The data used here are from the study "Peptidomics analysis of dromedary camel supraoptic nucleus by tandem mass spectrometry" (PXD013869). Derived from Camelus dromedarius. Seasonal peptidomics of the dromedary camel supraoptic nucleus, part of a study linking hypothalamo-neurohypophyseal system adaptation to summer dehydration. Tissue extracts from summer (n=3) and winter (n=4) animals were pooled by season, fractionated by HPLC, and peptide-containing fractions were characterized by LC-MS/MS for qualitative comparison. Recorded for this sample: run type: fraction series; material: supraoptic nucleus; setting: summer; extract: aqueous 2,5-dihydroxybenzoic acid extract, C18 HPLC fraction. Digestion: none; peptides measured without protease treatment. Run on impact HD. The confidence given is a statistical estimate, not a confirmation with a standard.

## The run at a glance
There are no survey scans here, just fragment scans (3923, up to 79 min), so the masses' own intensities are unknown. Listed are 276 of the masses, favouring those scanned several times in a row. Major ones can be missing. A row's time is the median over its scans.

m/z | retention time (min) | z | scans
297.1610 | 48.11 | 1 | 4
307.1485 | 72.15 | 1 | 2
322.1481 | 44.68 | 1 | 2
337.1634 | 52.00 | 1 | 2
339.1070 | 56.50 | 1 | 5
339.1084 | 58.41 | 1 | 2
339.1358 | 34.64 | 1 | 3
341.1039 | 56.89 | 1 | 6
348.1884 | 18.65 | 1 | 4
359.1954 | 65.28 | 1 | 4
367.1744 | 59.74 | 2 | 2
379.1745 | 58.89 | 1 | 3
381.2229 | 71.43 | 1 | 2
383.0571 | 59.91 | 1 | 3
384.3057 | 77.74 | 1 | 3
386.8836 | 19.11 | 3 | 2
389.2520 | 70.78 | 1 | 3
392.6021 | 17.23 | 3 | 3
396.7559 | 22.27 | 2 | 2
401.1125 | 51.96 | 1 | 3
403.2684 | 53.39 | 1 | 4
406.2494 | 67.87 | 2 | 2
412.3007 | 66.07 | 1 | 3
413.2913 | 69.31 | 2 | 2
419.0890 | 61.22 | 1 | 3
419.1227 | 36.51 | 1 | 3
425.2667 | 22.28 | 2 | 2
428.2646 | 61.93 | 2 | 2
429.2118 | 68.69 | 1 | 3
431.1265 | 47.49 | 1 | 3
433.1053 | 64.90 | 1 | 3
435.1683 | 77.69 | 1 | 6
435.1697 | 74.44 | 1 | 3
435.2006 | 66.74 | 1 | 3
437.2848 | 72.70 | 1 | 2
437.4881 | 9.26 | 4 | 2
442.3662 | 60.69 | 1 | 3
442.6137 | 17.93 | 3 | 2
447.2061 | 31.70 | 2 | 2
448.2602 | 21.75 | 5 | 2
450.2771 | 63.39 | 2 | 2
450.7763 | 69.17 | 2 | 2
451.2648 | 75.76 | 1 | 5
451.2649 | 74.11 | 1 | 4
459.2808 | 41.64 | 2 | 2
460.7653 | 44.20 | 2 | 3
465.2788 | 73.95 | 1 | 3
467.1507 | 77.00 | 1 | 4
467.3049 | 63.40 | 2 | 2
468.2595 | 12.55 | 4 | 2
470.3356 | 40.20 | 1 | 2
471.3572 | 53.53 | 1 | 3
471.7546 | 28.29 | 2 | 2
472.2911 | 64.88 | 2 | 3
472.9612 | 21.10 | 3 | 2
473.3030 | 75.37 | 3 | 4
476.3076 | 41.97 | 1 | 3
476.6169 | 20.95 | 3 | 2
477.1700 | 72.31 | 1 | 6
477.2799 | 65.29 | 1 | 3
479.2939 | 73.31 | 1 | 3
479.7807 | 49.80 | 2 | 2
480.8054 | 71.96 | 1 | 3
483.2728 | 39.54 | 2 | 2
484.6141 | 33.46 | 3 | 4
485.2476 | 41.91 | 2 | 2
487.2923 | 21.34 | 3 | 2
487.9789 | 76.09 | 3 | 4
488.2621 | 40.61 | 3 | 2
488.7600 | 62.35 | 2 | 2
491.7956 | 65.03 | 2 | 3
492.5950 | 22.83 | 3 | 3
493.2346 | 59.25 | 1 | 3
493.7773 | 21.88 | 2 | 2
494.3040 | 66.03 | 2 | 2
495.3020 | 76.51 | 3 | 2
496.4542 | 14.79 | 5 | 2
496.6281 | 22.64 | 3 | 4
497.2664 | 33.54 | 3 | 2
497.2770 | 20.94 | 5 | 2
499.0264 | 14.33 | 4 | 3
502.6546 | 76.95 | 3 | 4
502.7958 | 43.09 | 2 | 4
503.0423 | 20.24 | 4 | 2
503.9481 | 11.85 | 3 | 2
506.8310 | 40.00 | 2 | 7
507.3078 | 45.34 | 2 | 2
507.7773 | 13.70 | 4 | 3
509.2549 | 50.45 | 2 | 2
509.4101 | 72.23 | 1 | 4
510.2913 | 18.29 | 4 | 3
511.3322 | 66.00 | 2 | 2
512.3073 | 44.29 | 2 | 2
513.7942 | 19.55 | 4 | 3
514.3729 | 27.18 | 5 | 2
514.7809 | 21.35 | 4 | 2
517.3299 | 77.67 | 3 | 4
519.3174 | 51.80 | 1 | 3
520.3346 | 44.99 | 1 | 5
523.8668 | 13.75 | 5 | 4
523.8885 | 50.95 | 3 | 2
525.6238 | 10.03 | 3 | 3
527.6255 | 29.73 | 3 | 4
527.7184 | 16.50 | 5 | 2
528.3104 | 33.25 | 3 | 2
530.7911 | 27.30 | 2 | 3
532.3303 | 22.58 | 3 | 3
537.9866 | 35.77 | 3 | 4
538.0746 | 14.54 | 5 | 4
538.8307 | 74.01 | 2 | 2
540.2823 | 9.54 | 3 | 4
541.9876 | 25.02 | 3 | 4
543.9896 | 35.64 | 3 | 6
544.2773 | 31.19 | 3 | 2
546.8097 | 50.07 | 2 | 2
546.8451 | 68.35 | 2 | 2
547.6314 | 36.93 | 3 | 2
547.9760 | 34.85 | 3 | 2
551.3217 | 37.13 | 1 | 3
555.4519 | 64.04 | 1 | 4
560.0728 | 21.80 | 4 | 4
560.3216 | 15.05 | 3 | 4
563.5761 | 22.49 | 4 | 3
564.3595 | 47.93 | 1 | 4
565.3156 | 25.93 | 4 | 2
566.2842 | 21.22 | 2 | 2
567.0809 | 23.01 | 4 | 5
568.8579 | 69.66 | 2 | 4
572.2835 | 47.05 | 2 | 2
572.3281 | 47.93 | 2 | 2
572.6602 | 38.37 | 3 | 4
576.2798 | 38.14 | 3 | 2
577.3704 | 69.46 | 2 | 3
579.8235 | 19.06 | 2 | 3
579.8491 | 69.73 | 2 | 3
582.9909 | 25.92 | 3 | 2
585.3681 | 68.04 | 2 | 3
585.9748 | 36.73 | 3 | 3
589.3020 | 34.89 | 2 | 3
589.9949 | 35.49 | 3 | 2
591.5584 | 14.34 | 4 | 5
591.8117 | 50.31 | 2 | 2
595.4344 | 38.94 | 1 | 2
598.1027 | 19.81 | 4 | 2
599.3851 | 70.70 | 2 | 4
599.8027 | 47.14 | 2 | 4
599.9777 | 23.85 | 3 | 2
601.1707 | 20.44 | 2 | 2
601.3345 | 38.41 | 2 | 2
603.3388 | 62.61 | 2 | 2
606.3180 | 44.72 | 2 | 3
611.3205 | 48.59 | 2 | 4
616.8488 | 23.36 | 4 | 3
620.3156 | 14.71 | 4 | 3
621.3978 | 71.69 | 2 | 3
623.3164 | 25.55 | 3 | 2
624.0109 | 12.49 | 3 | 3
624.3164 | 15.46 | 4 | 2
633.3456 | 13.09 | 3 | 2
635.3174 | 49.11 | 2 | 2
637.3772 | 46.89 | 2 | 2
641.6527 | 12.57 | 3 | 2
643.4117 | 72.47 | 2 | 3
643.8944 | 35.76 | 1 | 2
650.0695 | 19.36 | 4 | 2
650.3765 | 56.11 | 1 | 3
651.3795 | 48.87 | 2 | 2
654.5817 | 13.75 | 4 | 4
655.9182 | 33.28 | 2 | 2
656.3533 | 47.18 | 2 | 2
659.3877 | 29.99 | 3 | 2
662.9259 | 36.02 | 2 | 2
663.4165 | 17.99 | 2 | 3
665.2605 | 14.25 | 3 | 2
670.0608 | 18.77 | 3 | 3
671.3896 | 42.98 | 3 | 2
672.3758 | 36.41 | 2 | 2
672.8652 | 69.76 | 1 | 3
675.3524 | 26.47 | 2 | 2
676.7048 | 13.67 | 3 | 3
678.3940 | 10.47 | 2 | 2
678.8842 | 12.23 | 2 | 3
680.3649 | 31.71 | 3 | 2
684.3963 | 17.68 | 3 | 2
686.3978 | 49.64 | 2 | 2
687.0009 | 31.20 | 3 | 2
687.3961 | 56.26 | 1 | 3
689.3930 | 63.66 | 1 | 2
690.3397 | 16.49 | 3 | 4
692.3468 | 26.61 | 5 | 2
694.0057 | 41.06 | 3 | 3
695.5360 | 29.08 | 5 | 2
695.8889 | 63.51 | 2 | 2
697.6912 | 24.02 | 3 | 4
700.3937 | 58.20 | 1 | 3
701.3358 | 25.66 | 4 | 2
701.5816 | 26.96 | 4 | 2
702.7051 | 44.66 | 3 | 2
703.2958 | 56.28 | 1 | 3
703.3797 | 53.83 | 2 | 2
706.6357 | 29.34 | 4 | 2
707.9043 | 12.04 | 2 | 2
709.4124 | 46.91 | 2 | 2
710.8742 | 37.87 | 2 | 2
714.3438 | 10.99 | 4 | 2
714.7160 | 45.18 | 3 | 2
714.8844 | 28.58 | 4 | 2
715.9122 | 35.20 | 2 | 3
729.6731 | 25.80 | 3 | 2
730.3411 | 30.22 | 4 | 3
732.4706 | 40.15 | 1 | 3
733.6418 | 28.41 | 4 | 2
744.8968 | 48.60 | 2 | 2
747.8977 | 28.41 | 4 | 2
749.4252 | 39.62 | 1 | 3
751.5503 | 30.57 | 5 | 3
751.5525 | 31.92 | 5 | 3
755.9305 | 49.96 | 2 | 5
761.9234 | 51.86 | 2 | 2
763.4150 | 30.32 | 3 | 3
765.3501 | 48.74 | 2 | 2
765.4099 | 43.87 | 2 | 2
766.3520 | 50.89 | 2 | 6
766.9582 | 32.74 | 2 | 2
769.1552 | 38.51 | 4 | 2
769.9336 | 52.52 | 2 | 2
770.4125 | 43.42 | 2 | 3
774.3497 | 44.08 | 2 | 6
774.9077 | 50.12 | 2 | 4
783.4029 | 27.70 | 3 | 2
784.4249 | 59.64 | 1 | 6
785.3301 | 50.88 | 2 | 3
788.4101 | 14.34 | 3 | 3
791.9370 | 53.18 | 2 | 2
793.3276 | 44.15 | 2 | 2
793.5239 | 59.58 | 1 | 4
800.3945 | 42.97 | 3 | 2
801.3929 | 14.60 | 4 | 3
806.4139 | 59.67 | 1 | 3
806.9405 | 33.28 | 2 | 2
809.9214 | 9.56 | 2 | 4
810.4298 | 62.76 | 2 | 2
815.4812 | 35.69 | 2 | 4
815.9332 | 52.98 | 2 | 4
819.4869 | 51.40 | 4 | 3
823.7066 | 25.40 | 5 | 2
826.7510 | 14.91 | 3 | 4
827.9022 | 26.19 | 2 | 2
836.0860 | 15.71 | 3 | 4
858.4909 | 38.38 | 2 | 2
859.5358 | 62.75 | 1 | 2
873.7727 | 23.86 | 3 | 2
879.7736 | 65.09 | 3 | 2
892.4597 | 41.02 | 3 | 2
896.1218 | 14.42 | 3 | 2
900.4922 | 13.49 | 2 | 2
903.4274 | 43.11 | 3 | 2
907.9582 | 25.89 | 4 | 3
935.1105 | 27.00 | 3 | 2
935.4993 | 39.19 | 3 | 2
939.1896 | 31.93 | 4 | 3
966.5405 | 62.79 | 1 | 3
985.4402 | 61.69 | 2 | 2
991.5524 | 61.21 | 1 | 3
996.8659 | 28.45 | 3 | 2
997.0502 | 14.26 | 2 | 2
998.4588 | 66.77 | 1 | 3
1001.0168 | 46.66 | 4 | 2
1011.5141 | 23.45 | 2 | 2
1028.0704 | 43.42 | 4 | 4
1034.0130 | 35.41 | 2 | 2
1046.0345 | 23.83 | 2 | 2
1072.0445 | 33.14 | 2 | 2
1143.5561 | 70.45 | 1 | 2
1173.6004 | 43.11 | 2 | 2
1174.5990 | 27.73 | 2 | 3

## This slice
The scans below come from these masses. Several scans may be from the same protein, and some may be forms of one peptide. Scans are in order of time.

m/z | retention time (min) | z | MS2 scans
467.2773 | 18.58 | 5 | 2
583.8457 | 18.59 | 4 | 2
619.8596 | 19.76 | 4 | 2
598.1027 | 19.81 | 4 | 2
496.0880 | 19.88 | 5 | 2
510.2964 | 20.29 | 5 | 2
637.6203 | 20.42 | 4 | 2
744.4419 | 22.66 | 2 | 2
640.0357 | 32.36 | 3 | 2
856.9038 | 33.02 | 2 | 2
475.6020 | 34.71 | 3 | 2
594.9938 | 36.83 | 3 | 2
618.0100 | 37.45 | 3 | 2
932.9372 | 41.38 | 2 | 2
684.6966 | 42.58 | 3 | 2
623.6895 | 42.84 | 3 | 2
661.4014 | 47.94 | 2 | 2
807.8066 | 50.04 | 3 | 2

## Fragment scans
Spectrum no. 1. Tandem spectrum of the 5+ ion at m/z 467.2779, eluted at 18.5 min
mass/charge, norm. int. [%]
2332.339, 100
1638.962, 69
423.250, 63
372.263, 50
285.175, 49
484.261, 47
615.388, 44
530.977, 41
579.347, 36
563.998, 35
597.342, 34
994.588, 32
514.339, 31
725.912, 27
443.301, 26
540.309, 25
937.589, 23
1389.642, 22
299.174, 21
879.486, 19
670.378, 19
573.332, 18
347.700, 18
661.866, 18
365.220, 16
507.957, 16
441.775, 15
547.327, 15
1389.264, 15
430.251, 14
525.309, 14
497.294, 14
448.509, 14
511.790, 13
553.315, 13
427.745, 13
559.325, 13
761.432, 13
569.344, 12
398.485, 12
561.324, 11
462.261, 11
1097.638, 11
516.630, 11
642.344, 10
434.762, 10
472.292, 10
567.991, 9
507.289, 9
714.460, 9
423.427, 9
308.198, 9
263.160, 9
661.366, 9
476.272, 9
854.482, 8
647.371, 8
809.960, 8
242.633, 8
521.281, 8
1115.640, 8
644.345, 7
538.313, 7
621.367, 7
Interpreted peaks: 372.263 y3 +PKK, 443.301 y4 +A, 514.339 y5 +A, 615.388 y6 +T, 308.198 y6^2, 714.460 y7 +V, 441.775 y9^2 +PA, 1638.962 y15, 579.347 y16^3 +P, 484.261 b4, 242.633 b4^2, 597.342 b5 +I, 299.174 b5^2, 347.700 b6^2 +P, 661.866 b11^2, 725.912 b12^2 +K, 516.630 b13^3 +P, 809.960 b14^2 +A, 540.309 b14^3, 573.332 b15^3 +V, 569.344 a5, 2332.339 p
Match: PERTIPITREEKPAVTAAPKK
ID confidence: 0.99
From: Alpha-crystallin B chain (Cadr_000028992, A0A5N4C7R6)

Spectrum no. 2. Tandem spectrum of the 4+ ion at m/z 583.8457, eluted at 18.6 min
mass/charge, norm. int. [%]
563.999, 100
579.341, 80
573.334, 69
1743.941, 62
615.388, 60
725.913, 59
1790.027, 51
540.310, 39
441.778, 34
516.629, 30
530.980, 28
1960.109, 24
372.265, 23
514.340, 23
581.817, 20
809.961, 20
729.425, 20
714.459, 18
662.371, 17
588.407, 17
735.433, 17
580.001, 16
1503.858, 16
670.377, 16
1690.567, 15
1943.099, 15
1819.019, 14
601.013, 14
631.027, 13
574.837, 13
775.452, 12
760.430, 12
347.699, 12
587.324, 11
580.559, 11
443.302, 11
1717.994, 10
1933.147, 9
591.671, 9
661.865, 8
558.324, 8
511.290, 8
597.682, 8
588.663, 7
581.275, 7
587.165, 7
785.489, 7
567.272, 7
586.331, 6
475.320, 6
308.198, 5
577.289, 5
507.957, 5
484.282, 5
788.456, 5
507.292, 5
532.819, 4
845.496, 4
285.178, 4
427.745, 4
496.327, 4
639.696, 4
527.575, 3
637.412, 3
Same neutral mass as scan 1, in a different charge state and at about the same time. Shared peaks include scan 1's y3, y4, y5, y6, y6^2, y7, y9^2 and y16^3.
Interpreted peaks: 372.265 y3 +PKK, 443.302 y4 +A, 514.340 y5 +A, 615.388 y6 +T, 308.198 y6^2, 714.459 y7 +V, 785.489 y8 +A, 441.778 y9^2 +P, 579.341 y16^3, 347.699 b6^2, 532.819 b9^2 +ITR, 661.865 b11^2 +EE, 725.913 b12^2 +K, 484.282 b12^3, 516.629 b13^3 +P, 809.961 b14^2 +A, 540.310 b14^3, 1717.994 b15 +V, 573.334 b15^3, 1819.019 b16 +T, 729.425 b20^3, 1933.147 y18-NH3, 1943.099 b18-H2O, 511.290 int PAVTAA
Match: PERTIPITREEKPAVTAAPKK
ID confidence: 0.99
From: Alpha-crystallin B chain (Cadr_000028992, A0A5N4C7R6)

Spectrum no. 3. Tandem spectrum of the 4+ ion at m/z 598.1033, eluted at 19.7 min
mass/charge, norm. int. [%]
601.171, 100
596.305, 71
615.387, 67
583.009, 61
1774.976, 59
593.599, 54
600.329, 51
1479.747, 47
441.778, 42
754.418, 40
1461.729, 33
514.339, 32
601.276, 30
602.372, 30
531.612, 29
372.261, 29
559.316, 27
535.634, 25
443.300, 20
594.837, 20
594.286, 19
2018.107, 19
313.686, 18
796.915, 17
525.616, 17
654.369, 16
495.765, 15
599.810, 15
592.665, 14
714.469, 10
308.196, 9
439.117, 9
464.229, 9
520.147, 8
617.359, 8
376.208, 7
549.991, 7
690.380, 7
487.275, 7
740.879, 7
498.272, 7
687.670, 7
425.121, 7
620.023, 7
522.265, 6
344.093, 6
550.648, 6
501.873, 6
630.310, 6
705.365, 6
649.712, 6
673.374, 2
Relative to scan 2, the neutral mass is about 57.03 Da heavier. The peaks in common include scan 2's y3, y4, y5, y6, y6^2, y7 and y9^2. Shifted by that mass, divided by the ion's charge: scan 2's b6^2 to 376.208 (b7^2 here), b11^2 to 690.380 (b12^2 here), b12^2 to 754.418 (b13^2 here), b13^3 to 535.634 (b14^3 here), b14^3 to 559.316 (b15^3 here).
Interpreted peaks: 372.261 y3 +PKK, 443.300 y4 +A, 514.339 y5 +A, 615.387 y6 +T, 308.196 y6^2, 714.469 y7 +V, 441.778 y9^2 +PA, 654.369 b6, 376.208 b7^2 +P, 690.380 b12^2, 754.418 b13^2 +K, 535.634 b14^3 +P, 559.316 b15^3 +A, 1774.976 b16 +V, 649.712 b18^3 +TA, 2018.107 b19 +A, 673.374 b19^3, 593.599 p-H2O^4
Match: GPERTIPITREEKPAVTAAPKK
ID confidence: 0.90
From: Alpha-crystallin B chain (Cadr_000028992, A0A5N4C7R6)

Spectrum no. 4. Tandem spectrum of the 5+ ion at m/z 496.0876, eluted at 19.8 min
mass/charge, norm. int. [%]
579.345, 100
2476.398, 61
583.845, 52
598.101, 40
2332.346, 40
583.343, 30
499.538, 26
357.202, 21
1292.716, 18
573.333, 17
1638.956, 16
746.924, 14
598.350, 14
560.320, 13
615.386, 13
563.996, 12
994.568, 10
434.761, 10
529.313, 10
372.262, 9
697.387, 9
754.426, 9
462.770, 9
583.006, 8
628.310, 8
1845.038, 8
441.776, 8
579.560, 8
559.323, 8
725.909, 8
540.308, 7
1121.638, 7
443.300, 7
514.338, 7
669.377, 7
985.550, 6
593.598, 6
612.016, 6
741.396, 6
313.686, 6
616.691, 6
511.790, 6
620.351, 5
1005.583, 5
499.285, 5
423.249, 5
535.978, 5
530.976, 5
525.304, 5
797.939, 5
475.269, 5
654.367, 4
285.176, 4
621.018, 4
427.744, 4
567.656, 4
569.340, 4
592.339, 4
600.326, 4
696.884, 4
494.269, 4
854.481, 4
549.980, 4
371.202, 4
Against scan 3, the neutral mass is about 87.02 Da heavier. The peaks in common include scan 3's y3, y4, y5, y6 and y9^2. Shifted by that mass, divided by the ion's charge: scan 3's b6 to 741.396 (b7 here), b13^2 to 797.939 (b14^2 here).
Interpreted peaks: 372.262 y3 +PKK, 443.300 y4 +A, 514.338 y5 +A, 615.386 y6 +T, 441.776 y9^2 +PAV, 1638.956 y15, 579.345 y16^3 +P, 2332.346 y21, 628.310 b6, 741.396 b7 +I, 371.202 b7^2, 797.939 b14^2, 2476.398 p
Match: SGPERTIPITREEKPAVTAAPKK
ID confidence: 0.90
From: Alpha-crystallin B chain (Cadr_000028992, A0A5N4C7R6)

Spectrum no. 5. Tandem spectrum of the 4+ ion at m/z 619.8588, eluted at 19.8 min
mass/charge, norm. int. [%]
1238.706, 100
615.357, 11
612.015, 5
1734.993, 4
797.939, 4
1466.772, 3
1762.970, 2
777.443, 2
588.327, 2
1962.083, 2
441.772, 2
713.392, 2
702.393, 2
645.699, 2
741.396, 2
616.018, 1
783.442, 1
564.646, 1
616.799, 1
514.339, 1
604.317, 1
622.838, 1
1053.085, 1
The same neutral mass as scan 4, at another charge and at about the same time. The peaks in common include that scan's b7, b14^2, y5 and y9^2.
Interpreted peaks: 514.339 y5, 441.772 y9^2, 741.396 b7, 1466.772 b13, 797.939 b14^2 +K, 564.646 b15^3 +P, 1762.970 b16 +A, 588.327 b16^3, 1053.085 b20^2, 702.393 b20^3, 777.443 b22^3 +PK, 713.392 a7, 615.357 p-H2O^4, 1238.706 p^2
Match: SGPERTIPITREEKPAVTAAPKK
ID confidence: 0.90
From: Alpha-crystallin B chain (Cadr_000028992, A0A5N4C7R6)

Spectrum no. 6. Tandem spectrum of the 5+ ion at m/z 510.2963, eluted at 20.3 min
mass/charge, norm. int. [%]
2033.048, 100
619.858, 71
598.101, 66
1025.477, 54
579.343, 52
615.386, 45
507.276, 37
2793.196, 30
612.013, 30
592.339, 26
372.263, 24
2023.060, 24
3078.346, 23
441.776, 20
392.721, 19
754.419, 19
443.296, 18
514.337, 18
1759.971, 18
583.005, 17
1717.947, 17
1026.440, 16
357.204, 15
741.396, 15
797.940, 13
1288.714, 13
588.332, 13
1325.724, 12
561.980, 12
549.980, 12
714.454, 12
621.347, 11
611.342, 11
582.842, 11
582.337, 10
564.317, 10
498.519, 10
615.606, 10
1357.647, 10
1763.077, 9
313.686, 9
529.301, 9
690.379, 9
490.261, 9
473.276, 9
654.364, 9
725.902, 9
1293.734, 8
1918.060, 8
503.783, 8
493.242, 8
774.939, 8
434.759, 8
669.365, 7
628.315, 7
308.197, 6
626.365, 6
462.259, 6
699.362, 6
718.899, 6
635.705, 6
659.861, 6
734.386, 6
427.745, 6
Compared with scan 4, this peptide measures about 71.04 Da heavier. Shared peaks include scan 4's y3, y4, y5, y6, y9^2 and y16^3.
Interpreted peaks: 372.263 y3 +PKK, 443.296 y4 +A, 514.337 y5 +A, 615.386 y6 +T, 308.197 y6^2, 714.454 y7 +V, 441.776 y9^2 +PA, 579.343 y16^3
Match: ASGPERTIPITREEKPAVTAAPKK
ID confidence: 0.90
From: Alpha-crystallin B chain (Cadr_000028992, A0A5N4C7R6)

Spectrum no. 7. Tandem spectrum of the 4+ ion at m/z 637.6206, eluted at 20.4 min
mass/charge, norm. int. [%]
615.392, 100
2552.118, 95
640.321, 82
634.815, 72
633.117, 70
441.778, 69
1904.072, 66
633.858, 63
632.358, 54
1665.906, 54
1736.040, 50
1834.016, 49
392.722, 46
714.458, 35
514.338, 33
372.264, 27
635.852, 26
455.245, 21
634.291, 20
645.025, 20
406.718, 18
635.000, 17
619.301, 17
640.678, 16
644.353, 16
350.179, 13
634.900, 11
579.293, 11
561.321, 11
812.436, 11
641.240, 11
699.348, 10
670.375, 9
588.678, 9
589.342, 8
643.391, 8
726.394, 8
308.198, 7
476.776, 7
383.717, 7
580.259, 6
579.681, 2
Same neutral mass as scan 6, at another charge and at about the same time. Shared peaks include that scan's y3, y5, y6, y6^2, y7 and y9^2.
Interpreted peaks: 372.264 y3 +PKK, 514.338 y5 +AA, 615.392 y6 +T, 308.198 y6^2, 714.458 y7 +V, 441.778 y9^2 +PA, 1736.040 y16, 699.348 b7, 350.179 b7^2, 812.436 b8 +I, 406.718 b8^2, 455.245 b9^2 +P, 1665.906 b15, 1834.016 b17 +PA, 645.025 b18^3 +V, 633.117 p-H2O^4, 726.394 int PITREE
Match: ASGPERTIPITREEKPAVTAAPKK
ID confidence: 0.90
From: Alpha-crystallin B chain (Cadr_000028992, A0A5N4C7R6)

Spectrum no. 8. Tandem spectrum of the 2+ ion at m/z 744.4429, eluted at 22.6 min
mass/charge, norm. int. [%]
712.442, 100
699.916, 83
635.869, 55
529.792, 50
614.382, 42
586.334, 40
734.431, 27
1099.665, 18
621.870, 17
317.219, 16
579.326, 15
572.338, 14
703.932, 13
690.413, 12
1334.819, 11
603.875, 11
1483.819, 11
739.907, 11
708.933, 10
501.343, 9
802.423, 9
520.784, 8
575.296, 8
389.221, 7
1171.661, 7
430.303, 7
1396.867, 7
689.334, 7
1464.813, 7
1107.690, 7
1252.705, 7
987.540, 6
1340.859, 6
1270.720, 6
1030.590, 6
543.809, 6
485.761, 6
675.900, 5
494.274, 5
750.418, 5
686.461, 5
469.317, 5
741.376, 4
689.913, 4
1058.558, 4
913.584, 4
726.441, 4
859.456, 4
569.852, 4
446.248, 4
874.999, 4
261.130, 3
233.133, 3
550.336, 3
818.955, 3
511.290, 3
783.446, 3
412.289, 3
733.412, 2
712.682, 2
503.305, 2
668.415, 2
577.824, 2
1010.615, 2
Interpreted peaks: 317.219 y3 +VKA, 430.303 y4 +I, 501.343 y5 +A, 686.461 y7 +GK, 913.584 y9 +NL, 1099.665 y11 +GE, 550.336 y11^2, 614.382 y12^2 +K, 1340.859 y13 +L, 261.130 b2 +M[+15.9949]L, 389.221 b3 +K, 446.248 b4 +G, 575.296 b5 +E, 689.334 b6 +N, 802.423 b7 +L, 859.456 b8 +G, 987.540 b9 +K, 494.274 b9^2, 1058.558 b10 +A, 529.792 b10^2, 1171.661 b11 +I, 586.334 b11^2, 1270.720 b12 +V, 635.869 b12^2, 699.916 b13^2 +K, 412.289 y4-H2O, 511.290 b5-CH4SO, 485.761 b9-NH3^2, 520.784 b10-H2O^2, 577.824 b11-NH3^2, 1252.705 b12-H2O, 1334.819 b13-CH4SO, 233.133 a2, 1030.590 a10, 712.442 p-CH4SO^2
Match: M[+15.9949]LKGENLGKAIVKA
ID confidence: 0.99
From: Prostaglandin reductase 1 (Cadr_000016032, A0A5N4EB94)

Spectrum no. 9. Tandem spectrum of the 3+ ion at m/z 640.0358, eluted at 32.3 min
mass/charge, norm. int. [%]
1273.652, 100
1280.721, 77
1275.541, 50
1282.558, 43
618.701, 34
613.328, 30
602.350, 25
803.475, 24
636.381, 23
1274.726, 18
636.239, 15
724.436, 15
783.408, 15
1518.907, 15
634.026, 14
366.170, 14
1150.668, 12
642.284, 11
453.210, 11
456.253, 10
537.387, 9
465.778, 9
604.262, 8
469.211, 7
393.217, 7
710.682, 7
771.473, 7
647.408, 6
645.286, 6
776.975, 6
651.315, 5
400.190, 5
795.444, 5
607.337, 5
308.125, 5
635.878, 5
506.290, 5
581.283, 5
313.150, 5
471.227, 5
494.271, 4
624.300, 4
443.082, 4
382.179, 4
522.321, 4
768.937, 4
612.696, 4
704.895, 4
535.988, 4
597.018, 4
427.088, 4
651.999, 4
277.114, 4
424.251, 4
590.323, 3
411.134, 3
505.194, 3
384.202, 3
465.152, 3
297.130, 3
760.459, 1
Interpreted peaks: 366.170 y3 +M[+15.9949]SL, 494.271 y4 +K, 783.408 y7 +STT, 456.253 y8^2 +K, 724.436 y13^2, 1518.907 y14 +A, 803.475 y15^2 +S, 535.988 y15^3, 602.350 y17^3 +AQ, 313.150 b3 +[+42.0106]-AAQ, 400.190 b4 +S, 471.227 b5 +A, 795.444 b8 +PKV, 776.975 b15^2, 424.251 y8-CH4SO^2, 771.473 y15-CH4SO^2, 382.179 b4-H2O, 453.210 b5-H2O, 618.701 p-CH4SO^3, 634.026 p-H2O^3, 537.387 int PKVVL
Match: [+42.0106]-AAQSAPKVVLKSTTKM[+15.9949]SL
ID confidence: 0.90
From: Chromatin target of PRMT1 protein (Cadr_000024770, A0A5N4CNR8)

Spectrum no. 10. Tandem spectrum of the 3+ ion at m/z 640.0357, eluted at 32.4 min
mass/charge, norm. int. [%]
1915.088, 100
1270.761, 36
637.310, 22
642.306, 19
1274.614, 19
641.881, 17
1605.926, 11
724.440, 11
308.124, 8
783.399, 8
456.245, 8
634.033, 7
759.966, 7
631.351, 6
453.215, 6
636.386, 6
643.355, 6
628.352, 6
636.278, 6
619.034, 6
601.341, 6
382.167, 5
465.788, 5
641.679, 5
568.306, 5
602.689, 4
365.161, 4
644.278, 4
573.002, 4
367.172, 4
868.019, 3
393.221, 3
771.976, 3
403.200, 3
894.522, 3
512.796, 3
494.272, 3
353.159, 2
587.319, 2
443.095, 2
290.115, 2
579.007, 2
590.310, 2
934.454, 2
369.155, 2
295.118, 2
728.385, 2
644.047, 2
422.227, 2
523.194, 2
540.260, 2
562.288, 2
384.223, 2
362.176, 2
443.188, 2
The same precursor as scan 9 and at about the same time. The peaks in common include scan 9's y4, y7, y8^2 and y13^2.
Interpreted peaks: 494.272 y4, 783.399 y7 +STT, 456.245 y8^2 +K, 512.796 y9^2 +L, 724.440 y13^2, 759.966 y14^2 +A, 1605.926 y15 +S, 894.522 b9, 382.167 b4-H2O, 453.215 b5-H2O, 634.033 p-H2O^3
Match: [+42.0106]-AAQSAPKVVLKSTTKM[+15.9949]SL
ID confidence: 0.90
From: Chromatin target of PRMT1 protein (Cadr_000024770, A0A5N4CNR8)

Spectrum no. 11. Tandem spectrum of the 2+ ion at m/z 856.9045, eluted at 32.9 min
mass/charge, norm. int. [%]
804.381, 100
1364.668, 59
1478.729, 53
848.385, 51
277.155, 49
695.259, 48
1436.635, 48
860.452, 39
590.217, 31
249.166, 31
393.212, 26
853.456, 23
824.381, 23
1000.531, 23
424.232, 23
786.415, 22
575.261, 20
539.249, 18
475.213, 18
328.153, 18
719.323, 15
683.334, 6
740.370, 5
Interpreted peaks: 695.259 y7, 1436.635 y13, 277.155 b2 +YL, 424.232 b3 +F, 539.249 b4 +D, 804.381 b6 +KH, 1364.668 b12, 1478.729 b13 +N, 786.415 b6-H2O, 1000.531 b8-H2O, 249.166 a2, 848.385 p-NH3^2
Match: YLFDKHTLGSSDNES
ID confidence: 0.99
From: Ferritin (Cadr_000014352, A0A5N4DLQ8)

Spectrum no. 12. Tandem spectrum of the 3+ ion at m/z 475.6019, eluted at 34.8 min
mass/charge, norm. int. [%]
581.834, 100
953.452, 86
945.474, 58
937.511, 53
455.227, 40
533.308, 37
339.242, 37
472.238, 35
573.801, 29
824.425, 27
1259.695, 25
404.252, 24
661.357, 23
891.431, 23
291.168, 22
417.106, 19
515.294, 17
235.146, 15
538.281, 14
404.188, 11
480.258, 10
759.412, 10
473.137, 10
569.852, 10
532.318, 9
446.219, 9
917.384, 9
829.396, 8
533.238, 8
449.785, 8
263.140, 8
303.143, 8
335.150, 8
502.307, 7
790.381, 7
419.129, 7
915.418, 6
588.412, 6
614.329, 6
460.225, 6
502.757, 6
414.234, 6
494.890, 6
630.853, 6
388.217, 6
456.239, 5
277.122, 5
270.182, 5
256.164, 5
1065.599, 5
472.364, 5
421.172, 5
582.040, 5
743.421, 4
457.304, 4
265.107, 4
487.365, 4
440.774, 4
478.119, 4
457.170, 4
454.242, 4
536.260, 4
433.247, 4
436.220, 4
Interpreted peaks: 291.168 y3 +SGK, 404.252 y4 +L, 532.318 y5 +Q, 661.357 y6 +E, 824.425 y7 +Y, 937.511 y8 +L, 1065.599 y9 +K, 533.308 y9^2, 581.834 y10^2 +P, 263.140 b2 +YV, 515.294 y5-NH3, 502.757 b8-NH3^2, 630.853 b11-H2O^2, 235.146 a2, 339.242 int PKL, 421.172 int YEQ, 502.307 int PKLY, 759.412 int PKLYEQ
Match: YVPKLYEQLSGK
ID confidence: 0.99
From: Phosphatidylethanolamine-binding protein 1 (Cadr_000028068, A0A5N4C8W3)

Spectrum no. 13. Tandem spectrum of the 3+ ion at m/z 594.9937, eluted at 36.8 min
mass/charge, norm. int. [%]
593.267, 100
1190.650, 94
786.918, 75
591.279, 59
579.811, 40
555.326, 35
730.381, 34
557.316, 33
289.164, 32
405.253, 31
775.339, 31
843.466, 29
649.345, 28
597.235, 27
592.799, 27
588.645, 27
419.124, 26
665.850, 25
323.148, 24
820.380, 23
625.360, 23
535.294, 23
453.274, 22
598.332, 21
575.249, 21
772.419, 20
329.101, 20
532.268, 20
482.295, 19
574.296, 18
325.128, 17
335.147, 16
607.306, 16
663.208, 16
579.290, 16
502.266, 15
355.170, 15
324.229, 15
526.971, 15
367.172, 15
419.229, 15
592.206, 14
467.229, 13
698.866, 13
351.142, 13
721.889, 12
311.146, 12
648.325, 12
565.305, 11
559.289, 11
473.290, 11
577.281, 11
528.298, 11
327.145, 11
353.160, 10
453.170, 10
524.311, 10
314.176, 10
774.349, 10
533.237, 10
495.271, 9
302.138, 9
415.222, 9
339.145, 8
Interpreted peaks: 648.325 y6, 820.380 y8 +GD, 467.229 y9^2 +L, 579.811 y11^2 +PK, 665.850 y13^2 +AT, 730.381 y14^2 +E, 786.918 y15^2 +L, 843.466 y16^2 +L, 324.229 b3 +PLL, 453.274 b4 +E, 524.311 b5 +A, 625.360 b6 +T, 482.295 b9^2 +PKL, 502.266 y5-NH3, 473.290 b9-H2O^2, 302.138 int EAT, 314.176 int LEA, 415.222 int LEAT
Match: PLLEATPKLGDEKDVSA
ID confidence: 0.99
From: Hsp90 co-chaperone Cdc37 (Cadr_000025367, A0A5N4CL99)

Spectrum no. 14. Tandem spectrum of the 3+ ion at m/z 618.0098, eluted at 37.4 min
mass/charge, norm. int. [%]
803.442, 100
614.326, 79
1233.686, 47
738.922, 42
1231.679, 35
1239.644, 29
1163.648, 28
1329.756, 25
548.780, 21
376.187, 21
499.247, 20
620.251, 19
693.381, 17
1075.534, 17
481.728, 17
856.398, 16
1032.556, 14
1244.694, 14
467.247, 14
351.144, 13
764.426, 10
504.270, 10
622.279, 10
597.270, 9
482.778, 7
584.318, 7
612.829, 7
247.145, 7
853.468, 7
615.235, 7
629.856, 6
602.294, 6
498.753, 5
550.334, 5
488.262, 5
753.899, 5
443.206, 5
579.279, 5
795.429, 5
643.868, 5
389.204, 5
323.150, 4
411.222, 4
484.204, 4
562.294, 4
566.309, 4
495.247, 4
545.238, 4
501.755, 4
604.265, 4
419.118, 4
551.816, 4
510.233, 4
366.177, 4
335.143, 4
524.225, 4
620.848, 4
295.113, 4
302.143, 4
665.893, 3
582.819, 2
Interpreted peaks: 693.381 y7, 764.426 y8 +A, 551.816 y11^2 +PQI, 629.856 y12^2 +R, 1329.756 y13 +A, 738.922 y14^2 +F, 803.442 y15^2 +E, 247.145 b2 +FV, 376.187 b3 +E, 488.262 b8^2, 389.204 y4-H2O, 620.848 y12-H2O^2
Match: FVEFARPQIAGTKSTTV
ID confidence: 0.99
From: DCN1-like protein (Cadr_000000471, A0A5N4EIV9)

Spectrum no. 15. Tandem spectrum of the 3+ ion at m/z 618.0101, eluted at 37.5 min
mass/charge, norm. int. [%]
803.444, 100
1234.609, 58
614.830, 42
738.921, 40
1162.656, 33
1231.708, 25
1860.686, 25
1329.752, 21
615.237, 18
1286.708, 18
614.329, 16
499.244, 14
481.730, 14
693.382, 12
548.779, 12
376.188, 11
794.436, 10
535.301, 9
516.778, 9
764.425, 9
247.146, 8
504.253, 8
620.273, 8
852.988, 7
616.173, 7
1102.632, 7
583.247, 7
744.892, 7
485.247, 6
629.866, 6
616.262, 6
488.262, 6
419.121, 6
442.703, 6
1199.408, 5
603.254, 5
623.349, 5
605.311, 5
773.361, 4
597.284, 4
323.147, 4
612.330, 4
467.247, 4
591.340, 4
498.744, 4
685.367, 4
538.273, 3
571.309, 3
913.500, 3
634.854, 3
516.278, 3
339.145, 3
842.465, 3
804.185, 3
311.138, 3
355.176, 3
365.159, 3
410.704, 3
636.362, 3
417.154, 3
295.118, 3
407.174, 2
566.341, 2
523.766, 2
Same precursor as scan 14 and at about the same time. Recurring here: that scan's b3, b8^2, y7, y8, y12^2, y13, y14^2 and y15^2.
Interpreted peaks: 636.362 y6, 693.382 y7 +G, 764.425 y8 +A, 1102.632 y11 +PQI, 629.866 y12^2 +R, 1329.752 y13 +A, 738.921 y14^2 +F, 803.444 y15^2 +E, 852.988 y16^2 +V, 247.146 b2 +FV, 376.188 b3 +E, 488.262 b8^2, 794.436 y15-H2O^2, 571.309 b10-H2O^2, 612.330 p-NH3^3
Match: FVEFARPQIAGTKSTTV
ID confidence: 0.99
From: DCN1-like protein (Cadr_000000471, A0A5N4EIV9)

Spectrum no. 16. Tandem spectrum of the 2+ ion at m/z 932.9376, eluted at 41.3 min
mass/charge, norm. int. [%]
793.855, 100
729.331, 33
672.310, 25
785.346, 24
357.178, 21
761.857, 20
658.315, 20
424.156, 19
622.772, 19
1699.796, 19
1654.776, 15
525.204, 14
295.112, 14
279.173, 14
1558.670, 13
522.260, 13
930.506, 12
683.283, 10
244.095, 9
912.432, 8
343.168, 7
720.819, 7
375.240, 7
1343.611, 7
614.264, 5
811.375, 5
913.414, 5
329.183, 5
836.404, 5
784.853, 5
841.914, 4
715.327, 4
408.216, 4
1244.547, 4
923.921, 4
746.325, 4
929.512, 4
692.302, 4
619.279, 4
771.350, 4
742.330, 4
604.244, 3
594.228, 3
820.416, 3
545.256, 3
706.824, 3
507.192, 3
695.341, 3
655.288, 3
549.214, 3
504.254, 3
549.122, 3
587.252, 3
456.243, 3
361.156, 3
Interpreted peaks: 279.173 y2 +IF, 408.216 y3 +E, 522.260 y4 +N, 295.112 b2 +FM[+15.9949], 424.156 b3 +E, 525.204 b4 +T, 683.283 b6 +SA, 811.375 b7 +K, 912.432 b8 +T, 1244.547 b11 +SMN, 622.772 b11^2, 1343.611 b12 +V, 672.310 b12^2, 729.331 b13^2 +N, 793.855 b14^2 +E, 1699.796 b15 +I, 504.254 y4-H2O, 507.192 b4-H2O, 594.228 b5-H2O, 619.279 b6-CH4SO, 614.264 b11-NH3^2, 720.819 b13-NH3^2, 784.853 b14-H2O^2, 785.346 b14-NH3^2, 655.288 a6, 923.921 p-H2O^2, 244.095 int NE, 343.168 int VNE, 357.178 int NEI, 456.243 int VNEI
Match: FM[+15.9949]ETSAKTSMNVNEIF
ID confidence: 0.99
From: Ras-related protein Rab-5A (Cadr_000000083, A0A5N4EKU8)

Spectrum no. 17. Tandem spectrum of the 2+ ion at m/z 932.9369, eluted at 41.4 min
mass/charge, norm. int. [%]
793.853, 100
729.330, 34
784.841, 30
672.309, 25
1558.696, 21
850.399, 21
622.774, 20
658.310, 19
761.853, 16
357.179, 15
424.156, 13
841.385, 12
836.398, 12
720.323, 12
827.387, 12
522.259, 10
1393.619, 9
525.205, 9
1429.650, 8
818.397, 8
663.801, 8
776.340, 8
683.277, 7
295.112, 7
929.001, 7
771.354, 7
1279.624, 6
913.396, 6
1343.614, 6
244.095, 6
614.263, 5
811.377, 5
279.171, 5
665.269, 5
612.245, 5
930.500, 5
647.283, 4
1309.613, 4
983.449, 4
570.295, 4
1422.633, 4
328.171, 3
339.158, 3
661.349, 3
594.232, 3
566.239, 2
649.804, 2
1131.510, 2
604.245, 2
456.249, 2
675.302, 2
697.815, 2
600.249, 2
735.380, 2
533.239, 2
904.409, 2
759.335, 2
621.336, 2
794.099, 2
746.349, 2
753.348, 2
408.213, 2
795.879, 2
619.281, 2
The same precursor as scan 16 and at about the same time. Shared peaks include scan 16's b11^2, b12, b12^2, b13^2, b14^2, y2, y3 and y4.
Interpreted peaks: 279.171 y2 +IF, 408.213 y3 +E, 522.259 y4 +N, 621.336 y5 +V, 735.380 y6 +N, 295.112 b2 +FM[+15.9949], 424.156 b3 +E, 525.205 b4 +T, 612.245 b5 +S, 683.277 b6 +A, 811.377 b7 +K, 622.774 b11^2, 1343.614 b12 +V, 672.309 b12^2, 729.330 b13^2 +N, 793.853 b14^2 +E, 850.399 b15^2 +I, 594.232 b5-H2O, 619.281 b6-CH4SO, 665.269 b6-H2O, 614.263 b11-NH3^2, 1279.624 b12-CH4SO, 663.801 b12-NH3^2, 720.323 b13-H2O^2, 784.841 b14-H2O^2, 841.385 b15-H2O^2, 244.095 int NE, 357.179 int NEI, 456.249 int VNEI
Match: FM[+15.9949]ETSAKTSMNVNEIF
ID confidence: 0.99
From: Ras-related protein Rab-5A (Cadr_000000083, A0A5N4EKU8)

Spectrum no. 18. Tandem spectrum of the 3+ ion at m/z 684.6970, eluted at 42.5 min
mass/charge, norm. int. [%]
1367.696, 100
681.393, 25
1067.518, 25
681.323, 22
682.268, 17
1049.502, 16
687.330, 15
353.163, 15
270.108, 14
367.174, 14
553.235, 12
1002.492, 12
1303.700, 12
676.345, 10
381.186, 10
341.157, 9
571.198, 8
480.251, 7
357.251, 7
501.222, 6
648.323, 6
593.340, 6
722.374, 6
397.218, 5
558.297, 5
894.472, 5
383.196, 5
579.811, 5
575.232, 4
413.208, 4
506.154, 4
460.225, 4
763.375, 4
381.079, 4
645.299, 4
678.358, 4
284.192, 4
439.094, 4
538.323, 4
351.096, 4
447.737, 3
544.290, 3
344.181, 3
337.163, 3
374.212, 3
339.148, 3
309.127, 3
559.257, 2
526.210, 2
Compared with scan 13, this peptide measures about 269.11 Da heavier. The peaks in common include that scan's y6 and y11^2. Moved by the same mass: that scan's b3 to 593.340 (b6 here), b4 to 722.374 (b7 here), b6 to 894.472 (b9 here).
Interpreted peaks: 648.323 y6, 763.375 y7 +D, 579.811 y11^2, 270.108 b3 +PGD, 367.174 b4 +P, 480.251 b5 +L, 593.340 b6 +L, 722.374 b7 +E, 894.472 b9 +AT
Match: PGDPLLEATPKLGDEKDVSA
ID confidence: 0.90
From: Hsp90 co-chaperone Cdc37 (Cadr_000025367, A0A5N4CL99)

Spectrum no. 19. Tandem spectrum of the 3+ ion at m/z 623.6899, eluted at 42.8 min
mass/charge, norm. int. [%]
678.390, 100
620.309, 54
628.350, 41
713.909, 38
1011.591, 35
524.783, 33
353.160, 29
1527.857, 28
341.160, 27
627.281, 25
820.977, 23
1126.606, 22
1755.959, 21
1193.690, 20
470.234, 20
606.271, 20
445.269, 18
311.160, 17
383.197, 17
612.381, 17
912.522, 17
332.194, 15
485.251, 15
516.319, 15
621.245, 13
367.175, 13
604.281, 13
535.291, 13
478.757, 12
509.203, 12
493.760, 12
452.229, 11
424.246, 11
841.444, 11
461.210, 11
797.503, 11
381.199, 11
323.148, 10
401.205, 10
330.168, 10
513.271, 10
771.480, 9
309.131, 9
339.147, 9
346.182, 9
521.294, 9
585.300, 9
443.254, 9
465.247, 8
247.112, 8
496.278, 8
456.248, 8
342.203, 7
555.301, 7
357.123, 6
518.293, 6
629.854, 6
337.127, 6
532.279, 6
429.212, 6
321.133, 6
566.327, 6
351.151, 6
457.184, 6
Interpreted peaks: 332.194 y3 +QGK, 445.269 y4 +I, 516.319 y5 +A, 771.480 y8 +AAL, 629.854 y12^2, 678.390 y13^2 +P, 713.909 y14^2 +A, 1527.857 y15 +T, 820.977 y16^2 +L, 1755.959 y17 +D, 342.203 b3 +IDL, 443.254 b4 +T, 841.444 b8, 585.300 b11^2 +EKA, 612.381 y6-NH3, 1011.591 y10-NH3, 496.278 b5-H2O, 330.168 int DLT, 401.205 int DLTA
Match: IDLTAPETEKAALAIQGK
ID confidence: 0.99
From: Purkinje cell protein 4-like protein 1 (Cadr_000024524, A0A5N4CQ37)

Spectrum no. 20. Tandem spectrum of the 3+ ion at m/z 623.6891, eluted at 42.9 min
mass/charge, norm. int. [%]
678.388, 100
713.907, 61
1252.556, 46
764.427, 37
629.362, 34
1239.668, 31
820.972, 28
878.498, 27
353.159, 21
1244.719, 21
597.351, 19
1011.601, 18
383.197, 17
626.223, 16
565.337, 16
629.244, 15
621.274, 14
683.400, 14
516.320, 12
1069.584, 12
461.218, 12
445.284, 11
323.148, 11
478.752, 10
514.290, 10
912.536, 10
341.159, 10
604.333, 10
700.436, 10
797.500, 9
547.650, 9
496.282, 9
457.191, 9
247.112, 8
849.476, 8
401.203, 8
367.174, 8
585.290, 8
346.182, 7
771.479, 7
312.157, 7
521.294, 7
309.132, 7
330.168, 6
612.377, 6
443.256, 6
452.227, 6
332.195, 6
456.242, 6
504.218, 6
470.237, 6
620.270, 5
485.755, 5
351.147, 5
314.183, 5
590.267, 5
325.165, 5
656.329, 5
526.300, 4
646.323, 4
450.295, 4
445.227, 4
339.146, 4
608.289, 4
Same precursor as scan 19 and at about the same time. The peaks in common include that scan's b4, y3, y5, y8, y13^2, y14^2 and y16^2.
Interpreted peaks: 332.195 y3 +QGK, 445.284 y4 +I, 516.320 y5 +A, 700.436 y7 +AL, 771.479 y8 +A, 450.295 y9^2 +K, 565.337 y11^2 +TE, 678.388 y13^2 +PE, 713.907 y14^2 +A, 764.427 y15^2 +T, 820.972 y16^2 +L, 547.650 y16^3, 878.498 y17^2 +D, 443.256 b4, 514.290 b5 +A, 314.183 y3-H2O, 612.377 y6-NH3, 1011.601 y10-NH3, 496.282 b5-H2O, 312.157 int DLT-H2O, 330.168 int DLT, 401.203 int DLTA, 457.191 int PETE, 585.290 int PETEK, 656.329 int PETEKA
Match: IDLTAPETEKAALAIQGK
ID confidence: 0.99
From: Purkinje cell protein 4-like protein 1 (Cadr_000024524, A0A5N4CQ37)

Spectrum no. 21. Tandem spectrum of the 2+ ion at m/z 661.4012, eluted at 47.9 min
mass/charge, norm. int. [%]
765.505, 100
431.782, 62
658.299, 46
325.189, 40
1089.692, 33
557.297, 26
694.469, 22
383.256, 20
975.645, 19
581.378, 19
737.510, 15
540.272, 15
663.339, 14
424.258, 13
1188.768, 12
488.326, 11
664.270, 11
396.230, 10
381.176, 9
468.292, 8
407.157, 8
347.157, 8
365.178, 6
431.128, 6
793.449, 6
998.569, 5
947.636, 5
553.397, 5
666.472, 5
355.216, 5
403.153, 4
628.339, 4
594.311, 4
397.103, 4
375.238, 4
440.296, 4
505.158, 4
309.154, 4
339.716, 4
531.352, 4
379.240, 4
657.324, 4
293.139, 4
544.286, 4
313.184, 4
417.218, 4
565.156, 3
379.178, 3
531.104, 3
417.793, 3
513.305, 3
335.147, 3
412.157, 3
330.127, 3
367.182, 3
Interpreted peaks: 347.157 y3 +NVD, 557.297 y5 +PI, 628.339 y6 +A, 355.216 b3 +PTR, 468.292 b4 +I, 581.378 b5 +I, 694.469 b6 +L, 765.505 b7 +A, 383.256 b7^2, 431.782 b8^2 +P, 975.645 b9 +I, 488.326 b9^2, 1089.692 b10 +N, 1188.768 b11 +V, 330.127 y3-NH3, 540.272 y5-NH3, 440.296 a4, 666.472 a6, 737.510 a7, 947.636 a9, 325.189 int PIN, 396.230 int APIN, 424.258 int PINV
Match: PTRIILAPINVD
ID confidence: 0.99
From: Contactin-1 (Cadr_000016979, A0A5N4DEP6)

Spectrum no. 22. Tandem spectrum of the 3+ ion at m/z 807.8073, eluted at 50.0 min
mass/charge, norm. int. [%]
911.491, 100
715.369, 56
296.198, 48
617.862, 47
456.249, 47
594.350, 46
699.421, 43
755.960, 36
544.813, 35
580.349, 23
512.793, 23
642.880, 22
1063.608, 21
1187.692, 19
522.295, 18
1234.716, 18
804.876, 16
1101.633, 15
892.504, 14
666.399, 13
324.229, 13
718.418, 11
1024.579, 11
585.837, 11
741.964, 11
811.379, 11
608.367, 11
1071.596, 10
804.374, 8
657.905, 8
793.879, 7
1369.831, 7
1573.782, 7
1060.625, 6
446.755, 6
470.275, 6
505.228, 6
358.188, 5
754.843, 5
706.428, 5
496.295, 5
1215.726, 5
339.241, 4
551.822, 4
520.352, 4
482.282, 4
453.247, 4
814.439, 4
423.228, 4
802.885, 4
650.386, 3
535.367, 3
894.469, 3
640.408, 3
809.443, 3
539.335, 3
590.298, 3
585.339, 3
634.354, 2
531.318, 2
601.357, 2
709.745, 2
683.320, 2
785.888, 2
Interpreted peaks: 505.228 y4, 715.369 y6 +PL, 358.188 y6^2, 814.439 y7 +V, 911.491 y8 +P, 456.249 y8^2, 1024.579 y9 +I, 512.793 y9^2, 1234.716 y11 +PI, 617.862 y11^2, 1063.608 y19^2, 296.198 b3 +PVV, 522.295 b5 +PE, 718.418 b7 +PV, 544.813 b10^2 +KNQ, 1187.692 b11 +V, 594.350 b11^2, 642.880 b12^2 +P, 699.421 b13^2 +I, 755.960 b14^2 +I, 894.469 y8-NH3, 1071.596 b10-NH3, 585.339 b11-H2O^2, 585.837 b11-NH3^2, 324.229 int PII, 339.241 int PLK, 423.228 int VPEP, 470.275 int VKNQ, 520.352 int PIIPV, 535.367 int PVPLK, 650.386 int PVPLKD, 666.399 int PVKNQV
Match: PVVPEPVKNQVPIIPVPLKDQD
ID confidence: 0.99
From: Microtubule-associated protein 6 (Cadr_000015262, A0A5N4DLC5)

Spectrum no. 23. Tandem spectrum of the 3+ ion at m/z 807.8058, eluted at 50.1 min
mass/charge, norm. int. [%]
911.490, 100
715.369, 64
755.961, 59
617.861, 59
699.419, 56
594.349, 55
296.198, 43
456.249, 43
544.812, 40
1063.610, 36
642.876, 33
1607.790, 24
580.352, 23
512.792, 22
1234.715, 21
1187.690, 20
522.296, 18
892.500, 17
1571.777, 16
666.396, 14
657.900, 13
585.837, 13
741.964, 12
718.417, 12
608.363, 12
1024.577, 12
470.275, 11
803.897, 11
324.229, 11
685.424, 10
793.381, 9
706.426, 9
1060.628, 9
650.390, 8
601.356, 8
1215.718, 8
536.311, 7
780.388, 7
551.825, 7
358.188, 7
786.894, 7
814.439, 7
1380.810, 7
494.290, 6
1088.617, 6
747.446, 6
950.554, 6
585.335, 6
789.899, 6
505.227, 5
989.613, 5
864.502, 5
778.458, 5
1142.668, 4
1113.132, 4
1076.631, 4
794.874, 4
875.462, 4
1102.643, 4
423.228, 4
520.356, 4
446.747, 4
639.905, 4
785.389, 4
Same precursor as scan 22 and at about the same time. Shared peaks include that scan's y7, y8, y8^2, y9, y9^2, y11, y11^2 and y19^2.
Interpreted peaks: 505.227 y4, 715.369 y6 +PL, 358.188 y6^2, 814.439 y7 +V, 911.490 y8 +P, 456.249 y8^2, 1024.577 y9 +I, 512.792 y9^2, 1234.715 y11 +PI, 617.861 y11^2, 950.554 y17^2, 1063.610 y19^2 +PE, 1113.132 y20^2 +V, 296.198 b3 +PVV, 522.296 b5 +PE, 718.417 b7 +PV, 1088.617 b10 +KNQ, 544.812 b10^2, 1187.690 b11 +V, 594.349 b11^2, 642.876 b12^2 +P, 699.419 b13^2 +I, 755.961 b14^2 +I, 585.837 b11-NH3^2, 1380.810 b13-NH3, 747.446 b14-NH3^2, 1060.628 a10, 324.229 int PII, 423.228 int VPEP, 470.275 int VKNQ, 520.356 int PIIPV, 650.390 int PVPLKD, 666.396 int PVKNQV
Match: PVVPEPVKNQVPIIPVPLKDQD
ID confidence: 0.99
From: Microtubule-associated protein 6 (Cadr_000015262, A0A5N4DLC5)

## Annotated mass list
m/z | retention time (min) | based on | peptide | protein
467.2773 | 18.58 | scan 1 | PERTIPITREEKPAVTAAPKK | Alpha-crystallin B chain (A0A5N4C7R6)
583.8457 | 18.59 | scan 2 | PERTIPITREEKPAVTAAPKK | Alpha-crystallin B chain (A0A5N4C7R6)
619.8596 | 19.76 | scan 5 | SGPERTIPITREEKPAVTAAPKK | Alpha-crystallin B chain (A0A5N4C7R6)
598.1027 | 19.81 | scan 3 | GPERTIPITREEKPAVTAAPKK | Alpha-crystallin B chain (A0A5N4C7R6)
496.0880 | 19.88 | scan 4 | SGPERTIPITREEKPAVTAAPKK | Alpha-crystallin B chain (A0A5N4C7R6)
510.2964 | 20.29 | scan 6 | ASGPERTIPITREEKPAVTAAPKK | Alpha-crystallin B chain (A0A5N4C7R6)
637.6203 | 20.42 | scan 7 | ASGPERTIPITREEKPAVTAAPKK | Alpha-crystallin B chain (A0A5N4C7R6)
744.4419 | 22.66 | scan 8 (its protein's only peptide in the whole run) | M[+15.9949]LKGENLGKAIVKA | Prostaglandin reductase 1 (A0A5N4EB94) (rests on one peptide)
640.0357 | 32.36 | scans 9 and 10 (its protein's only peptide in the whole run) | [+42.0106]-AAQSAPKVVLKSTTKM[+15.9949]SL | Chromatin target of PRMT1 protein (A0A5N4CNR8) (rests on one peptide)
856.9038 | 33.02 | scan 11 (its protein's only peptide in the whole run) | YLFDKHTLGSSDNES | Ferritin (A0A5N4DLQ8) (rests on one peptide)
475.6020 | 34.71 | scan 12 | YVPKLYEQLSGK | Phosphatidylethanolamine-binding protein 1 (A0A5N4C8W3)
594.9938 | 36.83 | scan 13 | PLLEATPKLGDEKDVSA | Hsp90 co-chaperone Cdc37 (A0A5N4CL99)
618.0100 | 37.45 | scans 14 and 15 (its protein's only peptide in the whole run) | FVEFARPQIAGTKSTTV | DCN1-like protein (A0A5N4EIV9) (rests on one peptide)
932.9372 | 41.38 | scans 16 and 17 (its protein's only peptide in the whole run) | FM[+15.9949]ETSAKTSMNVNEIF | Ras-related protein Rab-5A (A0A5N4EKU8) (rests on one peptide)
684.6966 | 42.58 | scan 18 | PGDPLLEATPKLGDEKDVSA | Hsp90 co-chaperone Cdc37 (A0A5N4CL99)
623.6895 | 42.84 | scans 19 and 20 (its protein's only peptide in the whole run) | IDLTAPETEKAALAIQGK | Purkinje cell protein 4-like protein 1 (A0A5N4CQ37) (rests on one peptide)
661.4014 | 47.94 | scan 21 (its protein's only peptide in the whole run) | PTRIILAPINVD | Contactin-1 (A0A5N4DEP6) (rests on one peptide)
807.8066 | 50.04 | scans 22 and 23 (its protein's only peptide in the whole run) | PVVPEPVKNQVPIIPVPLKDQD | Microtubule-associated protein 6 (A0A5N4DLC5) (rests on one peptide)

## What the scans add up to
- Scans 1, 2, 3, 4, 5, 6 and 7: 4 peptides of Alpha-crystallin B chain (Cadr_000028992, A0A5N4C7R6). These scans cover residues 217-240 of its 240 residues.
- Scans 13 and 18: 2 peptides of Hsp90 co-chaperone Cdc37 (Cadr_000025367, A0A5N4CL99). These scans cover residues 361-380 of its 380 residues.